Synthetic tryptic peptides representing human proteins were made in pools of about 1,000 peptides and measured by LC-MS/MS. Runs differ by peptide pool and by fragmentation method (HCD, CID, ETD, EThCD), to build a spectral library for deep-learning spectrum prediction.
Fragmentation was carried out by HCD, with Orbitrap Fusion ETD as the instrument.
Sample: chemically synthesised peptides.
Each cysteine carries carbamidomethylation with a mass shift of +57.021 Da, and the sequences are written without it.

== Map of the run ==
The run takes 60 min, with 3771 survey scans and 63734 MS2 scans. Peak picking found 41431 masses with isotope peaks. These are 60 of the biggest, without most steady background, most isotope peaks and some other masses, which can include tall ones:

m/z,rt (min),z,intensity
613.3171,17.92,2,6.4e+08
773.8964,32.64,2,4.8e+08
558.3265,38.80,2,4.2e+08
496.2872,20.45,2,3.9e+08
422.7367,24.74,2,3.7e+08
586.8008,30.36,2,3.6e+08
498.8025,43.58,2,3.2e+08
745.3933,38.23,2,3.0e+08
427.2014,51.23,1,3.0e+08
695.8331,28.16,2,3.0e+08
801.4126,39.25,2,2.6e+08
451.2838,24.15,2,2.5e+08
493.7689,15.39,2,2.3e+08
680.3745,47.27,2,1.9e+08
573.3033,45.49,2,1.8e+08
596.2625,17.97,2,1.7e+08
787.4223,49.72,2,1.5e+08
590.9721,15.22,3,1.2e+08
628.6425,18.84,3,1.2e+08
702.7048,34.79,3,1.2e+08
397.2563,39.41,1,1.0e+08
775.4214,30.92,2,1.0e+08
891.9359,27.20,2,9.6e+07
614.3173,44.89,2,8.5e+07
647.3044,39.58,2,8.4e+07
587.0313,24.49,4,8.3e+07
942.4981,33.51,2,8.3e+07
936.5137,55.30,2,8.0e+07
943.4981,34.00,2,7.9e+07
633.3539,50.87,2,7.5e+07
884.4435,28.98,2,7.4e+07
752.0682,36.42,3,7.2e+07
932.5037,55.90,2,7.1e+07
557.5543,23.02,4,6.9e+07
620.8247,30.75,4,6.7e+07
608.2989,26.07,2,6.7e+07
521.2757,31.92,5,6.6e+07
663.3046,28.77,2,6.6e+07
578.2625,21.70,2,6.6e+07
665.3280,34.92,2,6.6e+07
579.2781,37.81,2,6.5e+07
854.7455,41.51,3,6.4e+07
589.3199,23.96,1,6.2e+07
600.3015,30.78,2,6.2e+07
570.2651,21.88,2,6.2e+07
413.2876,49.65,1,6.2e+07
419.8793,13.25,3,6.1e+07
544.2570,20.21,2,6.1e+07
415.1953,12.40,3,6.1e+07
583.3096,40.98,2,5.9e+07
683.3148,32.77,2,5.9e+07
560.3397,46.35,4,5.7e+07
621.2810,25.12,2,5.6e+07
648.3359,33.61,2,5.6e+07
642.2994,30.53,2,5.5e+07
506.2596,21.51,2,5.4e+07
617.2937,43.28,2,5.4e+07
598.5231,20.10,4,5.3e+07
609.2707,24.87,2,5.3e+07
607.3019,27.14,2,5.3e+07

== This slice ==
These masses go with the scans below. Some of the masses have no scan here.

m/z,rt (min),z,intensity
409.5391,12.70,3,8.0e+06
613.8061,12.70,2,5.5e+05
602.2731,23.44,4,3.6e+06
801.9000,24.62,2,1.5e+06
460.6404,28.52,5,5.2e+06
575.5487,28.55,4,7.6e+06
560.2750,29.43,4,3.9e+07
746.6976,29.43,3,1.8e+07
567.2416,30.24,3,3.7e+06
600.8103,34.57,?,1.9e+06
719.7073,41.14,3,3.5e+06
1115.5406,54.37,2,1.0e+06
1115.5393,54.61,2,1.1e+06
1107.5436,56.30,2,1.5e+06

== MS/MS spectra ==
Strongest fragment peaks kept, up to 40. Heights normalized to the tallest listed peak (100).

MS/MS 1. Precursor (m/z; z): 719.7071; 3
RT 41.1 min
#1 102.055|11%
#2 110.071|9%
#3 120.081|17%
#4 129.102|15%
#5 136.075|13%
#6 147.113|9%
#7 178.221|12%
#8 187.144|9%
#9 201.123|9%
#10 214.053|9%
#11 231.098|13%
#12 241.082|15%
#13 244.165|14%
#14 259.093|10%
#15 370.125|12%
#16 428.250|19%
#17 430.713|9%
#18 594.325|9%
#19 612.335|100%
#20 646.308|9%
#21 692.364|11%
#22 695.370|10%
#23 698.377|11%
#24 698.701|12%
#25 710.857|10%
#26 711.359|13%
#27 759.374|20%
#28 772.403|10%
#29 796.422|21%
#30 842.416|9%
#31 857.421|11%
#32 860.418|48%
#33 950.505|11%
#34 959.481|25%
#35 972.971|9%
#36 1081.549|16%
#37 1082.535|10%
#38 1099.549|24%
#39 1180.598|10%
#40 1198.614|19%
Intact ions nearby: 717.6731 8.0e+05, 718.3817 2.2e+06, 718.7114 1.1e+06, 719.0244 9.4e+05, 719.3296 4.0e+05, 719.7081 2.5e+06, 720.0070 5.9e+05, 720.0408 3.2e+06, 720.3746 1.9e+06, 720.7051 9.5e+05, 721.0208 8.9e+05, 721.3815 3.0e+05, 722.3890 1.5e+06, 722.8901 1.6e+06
Sequence: EEELIDKLEVVTM(+15.99)PSPSPK (0.99)
Assigned peaks: 147.11 [y1 +K], 244.17 [y2 +P], 428.25 [y4 +PS], 612.34 [y6 +PS], 759.37 [y7 +M(+15.99)], 860.42 [y8 +T], 430.71 [y8++], 959.48 [y9 +V], 772.40 [y14++], 259.09 [b2 +EE], 857.42 [b7], 1099.55 [b9 +LE], 1198.61 [b10 +V], 129.10 [y1-H2O], 695.37 [y7-CH4SO], 796.42 [y8-CH4SO], 842.42 [y8-H2O], 241.08 [b2-H2O], 370.13 [b3-H2O], 1081.55 [b9-H2O], 1082.54 [b9-NH3], 1180.60 [b10-H2O], 102.06 [a1], 231.10 [a2], 698.38 [p-CH4SO+++], 201.12 [internal VT], 698.70 [p-CH4SO+++ M+1]

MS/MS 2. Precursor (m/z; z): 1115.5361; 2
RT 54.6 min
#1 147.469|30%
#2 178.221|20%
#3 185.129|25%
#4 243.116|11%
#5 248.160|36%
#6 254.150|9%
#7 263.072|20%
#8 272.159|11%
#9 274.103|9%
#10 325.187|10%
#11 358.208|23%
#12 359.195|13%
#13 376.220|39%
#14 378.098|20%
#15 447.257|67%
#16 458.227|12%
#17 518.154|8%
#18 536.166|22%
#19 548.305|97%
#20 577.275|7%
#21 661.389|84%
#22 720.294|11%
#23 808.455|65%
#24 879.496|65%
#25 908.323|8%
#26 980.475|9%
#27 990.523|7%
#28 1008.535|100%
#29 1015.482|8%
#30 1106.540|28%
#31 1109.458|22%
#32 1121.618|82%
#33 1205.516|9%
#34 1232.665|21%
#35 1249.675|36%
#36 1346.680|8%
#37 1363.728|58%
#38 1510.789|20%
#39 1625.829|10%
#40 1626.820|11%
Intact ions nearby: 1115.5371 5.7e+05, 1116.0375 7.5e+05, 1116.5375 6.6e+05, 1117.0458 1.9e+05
Sequence: IASADM(+15.99)DFNQLEAFLTAQTK (0.99)
Assigned peaks: 248.16 [y2 +TK], 376.22 [y3 +Q], 447.26 [y4 +A], 548.31 [y5 +T], 661.39 [y6 +L], 808.46 [y7 +F], 879.50 [y8 +A], 1008.54 [y9 +E], 1121.62 [y10 +L], 1249.68 [y11 +Q], 1363.73 [y12 +N], 1510.79 [y13 +F], 1625.83 [y14 +D], 185.13 [b2 +IA], 272.16 [b3 +S], 458.23 [b5 +AD], 720.29 [b7 +M(+15.99)D], 1109.46 [b10 +FNQ], 358.21 [y3-H2O], 359.20 [y3-NH3], 990.52 [y9-H2O], 1232.67 [y11-NH3], 1346.68 [y12-NH3], 254.15 [b3-H2O], 325.19 [b4-H2O], 1205.52 [b11-NH3], 1106.54 [p-H2O++], 263.07 [internal DM(+15.99)], 274.10 [internal SAD], 378.10 [internal DM(+15.99)D], 1626.82 [y14 M+1]

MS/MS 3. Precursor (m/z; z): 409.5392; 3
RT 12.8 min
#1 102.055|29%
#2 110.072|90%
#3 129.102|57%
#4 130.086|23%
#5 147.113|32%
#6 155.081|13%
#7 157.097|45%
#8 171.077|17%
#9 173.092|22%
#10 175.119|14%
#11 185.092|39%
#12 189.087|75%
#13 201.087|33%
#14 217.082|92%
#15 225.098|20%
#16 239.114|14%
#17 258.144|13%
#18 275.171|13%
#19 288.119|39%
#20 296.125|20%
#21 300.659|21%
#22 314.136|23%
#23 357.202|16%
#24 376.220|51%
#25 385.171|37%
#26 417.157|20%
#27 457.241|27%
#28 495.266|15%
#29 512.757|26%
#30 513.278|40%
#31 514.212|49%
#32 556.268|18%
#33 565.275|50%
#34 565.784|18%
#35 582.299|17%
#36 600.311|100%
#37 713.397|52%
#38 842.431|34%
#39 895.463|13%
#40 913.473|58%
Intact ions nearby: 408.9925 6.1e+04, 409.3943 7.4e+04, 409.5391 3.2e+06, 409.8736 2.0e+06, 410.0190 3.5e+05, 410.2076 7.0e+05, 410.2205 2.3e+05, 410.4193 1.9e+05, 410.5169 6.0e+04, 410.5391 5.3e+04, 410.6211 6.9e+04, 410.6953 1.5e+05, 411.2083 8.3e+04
Sequence: PSEAEISHTQK (0.99)
Assigned peaks: 147.11 [y1 +K], 275.17 [y2 +Q], 376.22 [y3 +T], 513.28 [y4 +H], 600.31 [y5 +S], 300.66 [y5++], 713.40 [y6 +I], 357.20 [y6++], 842.43 [y7 +E], 913.47 [y8 +A], 457.24 [y8++], 565.28 [y10++ +SE], 185.09 [b2 +PS], 314.14 [b3 +E], 385.17 [b4 +A], 514.21 [b5 +E], 129.10 [y1-H2O], 130.09 [y1-NH3], 258.14 [y2-NH3], 495.27 [y4-H2O], 582.30 [y5-H2O], 895.46 [y8-H2O], 512.76 [y9-H2O++], 556.27 [y10-H2O++], 296.13 [b3-H2O], 157.10 [a2], 173.09 [internal EA-CO], 189.09 [internal SE-CO], 201.09 [internal EA], 217.08 [internal SE], 225.10 [internal SH], 239.11 [internal HT], 288.12 [internal SEA], 417.16 [internal SEAE], 102.06 [imm. E], 110.07 [imm. H], 565.78 [y10++ M+1]

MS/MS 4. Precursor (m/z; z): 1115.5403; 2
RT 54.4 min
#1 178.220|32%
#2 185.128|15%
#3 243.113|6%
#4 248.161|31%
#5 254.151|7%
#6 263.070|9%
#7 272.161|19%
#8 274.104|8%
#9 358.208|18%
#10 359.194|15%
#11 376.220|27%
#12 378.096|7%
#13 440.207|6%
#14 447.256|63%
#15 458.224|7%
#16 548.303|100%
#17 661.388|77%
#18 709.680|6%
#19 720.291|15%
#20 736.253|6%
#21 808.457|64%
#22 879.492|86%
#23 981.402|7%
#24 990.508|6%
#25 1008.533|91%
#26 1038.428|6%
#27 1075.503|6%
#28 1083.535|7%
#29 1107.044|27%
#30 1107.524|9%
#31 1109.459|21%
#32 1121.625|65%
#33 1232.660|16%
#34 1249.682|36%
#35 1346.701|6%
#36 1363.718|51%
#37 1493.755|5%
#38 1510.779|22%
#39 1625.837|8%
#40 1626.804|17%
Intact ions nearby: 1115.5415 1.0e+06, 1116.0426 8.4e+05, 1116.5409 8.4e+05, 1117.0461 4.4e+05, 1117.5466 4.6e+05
The same precursor as scan 2 and at about the same time. Shared peaks include scan 2's y7, y8, y9, y10, y11, y12, y13 and y14.
Sequence: IASADM(+15.99)DFNQLEAFLTAQTK (0.99)
Assigned peaks: 248.16 [y2 +TK], 376.22 [y3 +Q], 447.26 [y4 +A], 548.30 [y5 +T], 661.39 [y6 +L], 808.46 [y7 +F], 879.49 [y8 +A], 1008.53 [y9 +E], 1121.63 [y10 +L], 1249.68 [y11 +Q], 1363.72 [y12 +N], 1510.78 [y13 +F], 1625.84 [y14 +D], 185.13 [b2 +IA], 272.16 [b3 +S], 458.22 [b5 +AD], 720.29 [b7 +M(+15.99)D], 981.40 [b9 +FN], 1109.46 [b10 +Q], 358.21 [y3-H2O], 359.19 [y3-NH3], 1232.66 [y11-NH3], 1346.70 [y12-NH3], 1493.76 [y13-NH3], 254.15 [b3-H2O], 440.21 [b5-H2O], 1083.54 [p-CH4SO++], 243.11 [internal NQ], 263.07 [internal DM(+15.99)], 274.10 [internal SAD], 378.10 [internal DM(+15.99)D]

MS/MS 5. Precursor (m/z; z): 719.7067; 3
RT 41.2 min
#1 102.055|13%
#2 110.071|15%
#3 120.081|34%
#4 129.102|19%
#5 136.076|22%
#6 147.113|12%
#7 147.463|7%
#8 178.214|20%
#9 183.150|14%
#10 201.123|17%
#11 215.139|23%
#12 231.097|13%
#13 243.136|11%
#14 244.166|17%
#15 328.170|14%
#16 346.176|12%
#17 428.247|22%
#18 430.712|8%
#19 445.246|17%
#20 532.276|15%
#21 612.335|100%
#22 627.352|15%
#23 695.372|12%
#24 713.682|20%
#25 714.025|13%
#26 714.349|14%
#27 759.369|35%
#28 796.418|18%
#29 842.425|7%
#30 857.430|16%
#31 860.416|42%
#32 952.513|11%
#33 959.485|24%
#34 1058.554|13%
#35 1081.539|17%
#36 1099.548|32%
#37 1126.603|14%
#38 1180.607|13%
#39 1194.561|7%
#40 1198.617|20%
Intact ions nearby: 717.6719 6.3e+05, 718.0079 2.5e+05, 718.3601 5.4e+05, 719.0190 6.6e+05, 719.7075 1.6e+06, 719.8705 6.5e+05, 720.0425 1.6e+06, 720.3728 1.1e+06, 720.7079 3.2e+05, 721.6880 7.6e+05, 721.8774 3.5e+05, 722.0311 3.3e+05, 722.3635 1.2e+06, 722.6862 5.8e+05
The same precursor as scan 1 and at about the same time. Shared peaks include that scan's y1, y2, y4, y6, y7, y8, y8++ and y9.
Sequence: EEELIDKLEVVTM(+15.99)PSPSPK (0.99)
Assigned peaks: 147.11 [y1 +K], 244.17 [y2 +P], 428.25 [y4 +PS], 612.34 [y6 +PS], 759.37 [y7 +M(+15.99)], 860.42 [y8 +T], 430.71 [y8++], 959.49 [y9 +V], 1058.55 [y10 +V], 857.43 [b7], 1099.55 [b9 +LE], 1198.62 [b10 +V], 129.10 [y1-H2O], 695.37 [y7-CH4SO], 796.42 [y8-CH4SO], 1081.54 [b9-H2O], 1180.61 [b10-H2O], 102.06 [a1], 231.10 [a2], 714.03 [p-NH3+++], 201.12 [internal VT], 215.14 [internal EL-CO], 243.14 [internal EL], 714.35 [p-NH3+++ M+1]

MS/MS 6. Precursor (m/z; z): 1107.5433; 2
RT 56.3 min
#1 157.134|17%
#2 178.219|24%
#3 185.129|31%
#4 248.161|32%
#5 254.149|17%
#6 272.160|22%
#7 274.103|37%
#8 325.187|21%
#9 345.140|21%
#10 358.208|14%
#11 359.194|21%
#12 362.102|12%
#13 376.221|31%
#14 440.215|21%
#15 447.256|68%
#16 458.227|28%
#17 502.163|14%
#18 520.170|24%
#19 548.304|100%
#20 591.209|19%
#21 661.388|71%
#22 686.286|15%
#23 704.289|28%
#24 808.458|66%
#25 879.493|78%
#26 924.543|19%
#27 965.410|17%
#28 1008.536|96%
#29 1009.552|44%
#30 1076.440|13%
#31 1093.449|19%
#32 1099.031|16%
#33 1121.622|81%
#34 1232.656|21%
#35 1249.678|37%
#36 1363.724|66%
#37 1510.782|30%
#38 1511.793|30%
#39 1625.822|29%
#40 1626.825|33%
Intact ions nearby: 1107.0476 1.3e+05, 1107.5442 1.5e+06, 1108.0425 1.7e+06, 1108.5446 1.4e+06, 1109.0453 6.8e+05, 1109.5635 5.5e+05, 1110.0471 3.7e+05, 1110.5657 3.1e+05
Relative to scan 2, the neutral mass is about 15.99 Da lighter. The peaks in common include that scan's y7, y8, y9, y10, y11, y12, y13 and y14.
Sequence: IASADMDFNQLEAFLTAQTK (0.99)
Assigned peaks: 248.16 [y2 +TK], 376.22 [y3 +Q], 447.26 [y4 +A], 548.30 [y5 +T], 661.39 [y6 +L], 808.46 [y7 +F], 879.49 [y8 +A], 1008.54 [y9 +E], 1121.62 [y10 +L], 1249.68 [y11 +Q], 1363.72 [y12 +N], 1510.78 [y13 +F], 1625.82 [y14 +D], 185.13 [b2 +IA], 272.16 [b3 +S], 458.23 [b5 +AD], 704.29 [b7 +MD], 965.41 [b9 +FN], 358.21 [y3-H2O], 359.19 [y3-NH3], 1232.66 [y11-NH3], 254.15 [b3-H2O], 325.19 [b4-H2O], 440.22 [b5-H2O], 686.29 [b7-H2O], 1076.44 [b10-NH3], 157.13 [a2], 1099.03 [p-NH3++], 274.10 [internal SAD], 345.14 [internal ASAD], 362.10 [internal DMD], 1009.55 [y9 M+1], 1511.79 [y13 M+1], 1626.83 [y14 M+1]

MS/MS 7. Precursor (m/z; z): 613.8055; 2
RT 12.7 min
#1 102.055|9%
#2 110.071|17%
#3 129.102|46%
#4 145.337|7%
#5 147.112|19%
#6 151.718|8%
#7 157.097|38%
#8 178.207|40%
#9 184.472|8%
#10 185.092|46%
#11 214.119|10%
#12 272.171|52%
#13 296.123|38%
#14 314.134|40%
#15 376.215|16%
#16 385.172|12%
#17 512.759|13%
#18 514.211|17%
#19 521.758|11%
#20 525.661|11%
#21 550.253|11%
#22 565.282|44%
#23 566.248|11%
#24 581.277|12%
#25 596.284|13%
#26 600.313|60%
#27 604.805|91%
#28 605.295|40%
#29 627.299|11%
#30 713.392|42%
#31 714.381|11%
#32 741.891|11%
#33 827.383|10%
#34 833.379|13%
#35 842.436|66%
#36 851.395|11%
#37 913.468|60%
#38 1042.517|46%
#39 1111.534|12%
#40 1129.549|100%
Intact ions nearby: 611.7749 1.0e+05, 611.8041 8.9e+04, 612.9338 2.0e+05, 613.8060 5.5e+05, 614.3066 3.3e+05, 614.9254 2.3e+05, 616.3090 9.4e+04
Same neutral mass as scan 3, at another charge and at about the same time. Shared peaks include that scan's b5, y1, y3, y5, y6, y7, y8 and y10++.
Sequence: PSEAEISHTQK (0.99)
Assigned peaks: 147.11 [y1 +K], 376.22 [y3 +TQ], 600.31 [y5 +SH], 713.39 [y6 +I], 842.44 [y7 +E], 913.47 [y8 +A], 1042.52 [y9 +E], 521.76 [y9++], 1129.55 [y10 +S], 565.28 [y10++], 185.09 [b2 +PS], 314.13 [b3 +E], 385.17 [b4 +A], 514.21 [b5 +E], 627.30 [b6 +I], 851.40 [b8 +SH], 129.10 [y1-H2O], 512.76 [y9-H2O++], 1111.53 [y10-H2O], 296.12 [b3-H2O], 833.38 [b8-H2O], 157.10 [a2], 604.81 [p-H2O++], 605.30 [p-NH3++], 102.06 [imm. E], 110.07 [imm. H]

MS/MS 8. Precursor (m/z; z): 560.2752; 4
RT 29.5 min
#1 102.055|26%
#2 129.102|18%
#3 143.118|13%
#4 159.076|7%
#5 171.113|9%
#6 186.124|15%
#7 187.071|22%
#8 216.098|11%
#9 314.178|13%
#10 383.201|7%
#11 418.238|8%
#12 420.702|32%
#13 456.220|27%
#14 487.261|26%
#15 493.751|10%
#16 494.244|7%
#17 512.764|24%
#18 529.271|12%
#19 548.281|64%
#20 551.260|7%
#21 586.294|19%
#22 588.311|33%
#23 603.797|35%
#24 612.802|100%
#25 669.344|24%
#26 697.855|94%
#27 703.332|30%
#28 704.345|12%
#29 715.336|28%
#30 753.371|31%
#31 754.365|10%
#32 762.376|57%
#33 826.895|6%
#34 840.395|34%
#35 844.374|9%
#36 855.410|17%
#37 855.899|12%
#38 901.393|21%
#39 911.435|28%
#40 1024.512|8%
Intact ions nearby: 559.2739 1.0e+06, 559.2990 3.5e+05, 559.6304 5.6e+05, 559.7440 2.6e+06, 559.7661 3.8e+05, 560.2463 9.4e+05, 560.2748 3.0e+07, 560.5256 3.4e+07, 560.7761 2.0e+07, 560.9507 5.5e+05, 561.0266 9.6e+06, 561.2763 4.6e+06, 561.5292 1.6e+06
Sequence: GKGASQGEEGLEALAHDTPSQR (0.99)
Assigned peaks: 487.26 [y4], 588.31 [y5 +T], 703.33 [y6 +D], 840.40 [y7 +H], 420.70 [y7++], 911.44 [y8 +A], 456.22 [y8++], 1024.51 [y9 +L], 512.76 [y9++], 548.28 [y10++ +A], 612.80 [y11++ +E], 669.34 [y12++ +L], 697.86 [y13++ +G], 762.38 [y14++ +E], 826.90 [y15++ +E], 855.41 [y16++ +G], 186.12 [b2 +GK], 314.18 [b4 +GA], 529.27 [b6 +SQ], 586.29 [b7 +G], 715.34 [b8 +E], 844.37 [b9 +E], 901.39 [b10 +G], 603.80 [y11-H2O++], 753.37 [y14-H2O++], 383.20 [b5-H2O], 143.12 [internal GL-CO], 159.08 [internal AS], 171.11 [internal GL], 187.07 [internal GE], 216.10 [internal SQ], 102.06 [imm. E], 704.35 [y6 M+1], 855.90 [y16++ M+1]

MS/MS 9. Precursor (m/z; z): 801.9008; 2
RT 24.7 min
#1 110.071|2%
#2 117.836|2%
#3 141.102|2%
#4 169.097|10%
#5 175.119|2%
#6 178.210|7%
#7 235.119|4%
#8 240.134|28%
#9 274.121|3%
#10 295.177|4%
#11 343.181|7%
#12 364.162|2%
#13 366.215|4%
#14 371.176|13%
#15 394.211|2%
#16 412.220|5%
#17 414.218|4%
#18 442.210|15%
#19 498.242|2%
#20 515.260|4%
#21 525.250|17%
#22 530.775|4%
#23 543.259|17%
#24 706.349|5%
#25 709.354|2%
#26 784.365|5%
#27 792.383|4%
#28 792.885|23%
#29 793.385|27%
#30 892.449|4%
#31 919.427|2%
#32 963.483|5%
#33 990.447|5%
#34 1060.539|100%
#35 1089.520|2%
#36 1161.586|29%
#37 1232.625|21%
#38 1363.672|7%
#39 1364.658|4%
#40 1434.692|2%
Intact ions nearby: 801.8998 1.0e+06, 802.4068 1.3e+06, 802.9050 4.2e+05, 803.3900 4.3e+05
Sequence: PAAMATPAVSGSNSVSR (0.99)
Assigned peaks: 175.12 [y1 +R], 706.35 [y7], 793.39 [y8 +S], 892.45 [y9 +V], 963.48 [y10 +A], 1060.54 [y11 +P], 530.78 [y11++], 1161.59 [y12 +T], 1232.63 [y13 +A], 1363.67 [y14 +M], 1434.69 [y15 +A], 169.10 [b2 +PA], 240.13 [b3 +A], 371.18 [b4 +M], 442.21 [b5 +A], 543.26 [b6 +T], 525.25 [b6-H2O], 141.10 [a2], 343.18 [a4], 414.22 [a5], 515.26 [a6], 274.12 [internal AAM], 412.22 [internal PAVSG], 1364.66 [y14 M+1]

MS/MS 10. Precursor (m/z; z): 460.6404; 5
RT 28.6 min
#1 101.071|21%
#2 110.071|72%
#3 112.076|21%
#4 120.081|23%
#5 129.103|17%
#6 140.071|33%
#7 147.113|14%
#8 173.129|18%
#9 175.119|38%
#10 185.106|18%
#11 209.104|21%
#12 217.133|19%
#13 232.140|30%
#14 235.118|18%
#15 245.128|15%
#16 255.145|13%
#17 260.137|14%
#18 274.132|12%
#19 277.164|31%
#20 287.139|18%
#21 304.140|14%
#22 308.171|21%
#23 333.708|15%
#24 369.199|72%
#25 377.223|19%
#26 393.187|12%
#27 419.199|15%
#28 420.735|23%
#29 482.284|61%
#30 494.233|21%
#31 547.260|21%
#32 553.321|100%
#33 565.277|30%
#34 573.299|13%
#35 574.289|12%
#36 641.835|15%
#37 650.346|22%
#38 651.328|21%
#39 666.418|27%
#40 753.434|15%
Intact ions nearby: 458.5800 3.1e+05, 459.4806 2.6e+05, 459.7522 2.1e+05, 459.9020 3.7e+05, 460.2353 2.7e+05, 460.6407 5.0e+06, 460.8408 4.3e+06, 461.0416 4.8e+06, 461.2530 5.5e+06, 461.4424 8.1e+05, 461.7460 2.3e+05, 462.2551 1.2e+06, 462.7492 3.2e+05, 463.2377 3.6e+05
Sequence: SPHATAQGLHPFSQSSLALHGR (0.99)
Assigned peaks: 175.12 [y1 +R], 232.14 [y2 +G], 369.20 [y3 +H], 185.11 [y3++], 482.28 [y4 +L], 553.32 [y5 +A], 277.16 [y5++], 333.71 [y6++ +L], 753.43 [y7 +S], 377.22 [y7++], 420.74 [y8++ +S], 650.35 [y12++], 393.19 [b4], 494.23 [b5 +T], 565.28 [b6 +A], 641.84 [y12-NH3++], 304.14 [b3-H2O], 547.26 [b6-H2O], 274.13 [b6-H2O++], 209.10 [internal HA], 217.13 [internal PF-CO], 235.12 [internal PH], 245.13 [internal PF], 308.17 [internal GLH], 101.07 [imm. Q], 110.07 [imm. H], 120.08 [imm. F]

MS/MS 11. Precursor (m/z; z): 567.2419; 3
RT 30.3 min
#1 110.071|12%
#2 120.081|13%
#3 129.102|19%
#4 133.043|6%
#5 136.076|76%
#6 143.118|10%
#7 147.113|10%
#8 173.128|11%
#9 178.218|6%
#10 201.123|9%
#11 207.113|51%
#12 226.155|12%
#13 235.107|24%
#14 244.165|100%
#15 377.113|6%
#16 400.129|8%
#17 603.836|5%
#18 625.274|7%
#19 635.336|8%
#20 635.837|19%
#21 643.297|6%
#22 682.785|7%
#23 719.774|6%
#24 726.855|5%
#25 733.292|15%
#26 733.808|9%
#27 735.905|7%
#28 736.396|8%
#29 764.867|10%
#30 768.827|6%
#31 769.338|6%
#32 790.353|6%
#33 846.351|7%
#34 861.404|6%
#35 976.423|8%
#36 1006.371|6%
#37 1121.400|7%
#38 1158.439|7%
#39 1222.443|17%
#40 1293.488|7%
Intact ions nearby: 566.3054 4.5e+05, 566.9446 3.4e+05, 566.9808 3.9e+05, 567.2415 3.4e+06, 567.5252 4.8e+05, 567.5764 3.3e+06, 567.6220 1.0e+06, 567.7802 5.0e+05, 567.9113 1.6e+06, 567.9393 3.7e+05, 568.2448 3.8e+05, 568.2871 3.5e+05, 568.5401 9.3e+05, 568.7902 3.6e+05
Sequence: YATDCLDAFHM(+15.99)DPK (0.99)
Assigned peaks: 147.11 [y1 +K], 244.17 [y2 +P], 643.30 [y5 +HM(+15.99)D], 790.35 [y6 +F], 861.40 [y7 +A], 976.42 [y8 +D], 625.27 [y10++ +CL], 682.79 [y11++ +D], 733.29 [y12++ +T], 768.83 [y13++ +A], 235.11 [b2 +YA], 129.10 [y1-H2O], 226.16 [y2-H2O], 719.77 [b12-H2O++], 207.11 [a2], 377.11 [internal TDC], 400.13 [internal HM(+15.99)D], 110.07 [imm. H], 120.08 [imm. F], 133.04 [imm. C(cam)], 136.08 [imm. Y], 769.34 [y13++ M+1]

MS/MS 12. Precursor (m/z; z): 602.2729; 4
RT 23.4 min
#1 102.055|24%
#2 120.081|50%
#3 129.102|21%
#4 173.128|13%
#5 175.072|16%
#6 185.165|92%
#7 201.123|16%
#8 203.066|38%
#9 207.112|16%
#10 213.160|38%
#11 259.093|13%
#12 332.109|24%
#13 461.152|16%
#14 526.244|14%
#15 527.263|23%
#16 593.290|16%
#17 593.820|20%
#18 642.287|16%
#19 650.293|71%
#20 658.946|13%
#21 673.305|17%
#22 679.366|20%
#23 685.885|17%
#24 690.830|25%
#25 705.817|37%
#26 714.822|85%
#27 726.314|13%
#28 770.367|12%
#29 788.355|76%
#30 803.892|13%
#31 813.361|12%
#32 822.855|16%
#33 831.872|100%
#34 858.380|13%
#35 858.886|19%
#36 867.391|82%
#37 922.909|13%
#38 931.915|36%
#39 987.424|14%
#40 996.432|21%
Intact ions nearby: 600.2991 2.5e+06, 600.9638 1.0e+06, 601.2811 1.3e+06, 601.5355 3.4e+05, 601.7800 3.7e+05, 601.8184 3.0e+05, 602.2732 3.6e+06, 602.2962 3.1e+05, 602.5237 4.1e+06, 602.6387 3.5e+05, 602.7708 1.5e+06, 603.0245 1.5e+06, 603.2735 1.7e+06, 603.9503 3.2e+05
Sequence: VLSDEEASFESEQANKDHNEK (0.99)
Assigned peaks: 527.26 [y4], 642.29 [y5 +D], 714.82 [y12++], 788.36 [y13++ +F], 831.87 [y14++ +S], 867.39 [y15++ +A], 931.92 [y16++ +E], 996.43 [y17++ +E], 213.16 [b2 +VL], 673.31 [b6], 129.10 [y1-H2O], 705.82 [y12-H2O++], 858.38 [y15-H2O++], 922.91 [y16-H2O++], 987.42 [y17-H2O++], 813.36 [b8-H2O], 185.17 [a2], 173.13 [internal LS-CO], 175.07 [internal SD-CO], 201.12 [internal LS], 203.07 [internal SD], 259.09 [internal EE], 332.11 [internal SDE], 461.15 [internal SDEE], 102.06 [imm. E], 120.08 [imm. F], 858.89 [y15-H2O++ M+1]

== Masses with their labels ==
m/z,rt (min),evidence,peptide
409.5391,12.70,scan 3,PSEAEISHTQK
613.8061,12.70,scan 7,PSEAEISHTQK
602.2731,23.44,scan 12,VLSDEEASFESEQANKDHNEK
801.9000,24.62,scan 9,PAAMATPAVSGSNSVSR
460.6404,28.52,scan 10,SPHATAQGLHPFSQSSLALHGR
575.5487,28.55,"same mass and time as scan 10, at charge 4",SPHATAQGLHPFSQSSLALHGR
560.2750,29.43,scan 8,GKGASQGEEGLEALAHDTPSQR
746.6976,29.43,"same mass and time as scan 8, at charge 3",GKGASQGEEGLEALAHDTPSQR
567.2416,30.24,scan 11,YATDCLDAFHM(+15.99)DPK
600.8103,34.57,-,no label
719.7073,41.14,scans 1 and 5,EEELIDKLEVVTM(+15.99)PSPSPK
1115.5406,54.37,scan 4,IASADM(+15.99)DFNQLEAFLTAQTK
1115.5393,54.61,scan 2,IASADM(+15.99)DFNQLEAFLTAQTK
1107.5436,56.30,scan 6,IASADMDFNQLEAFLTAQTK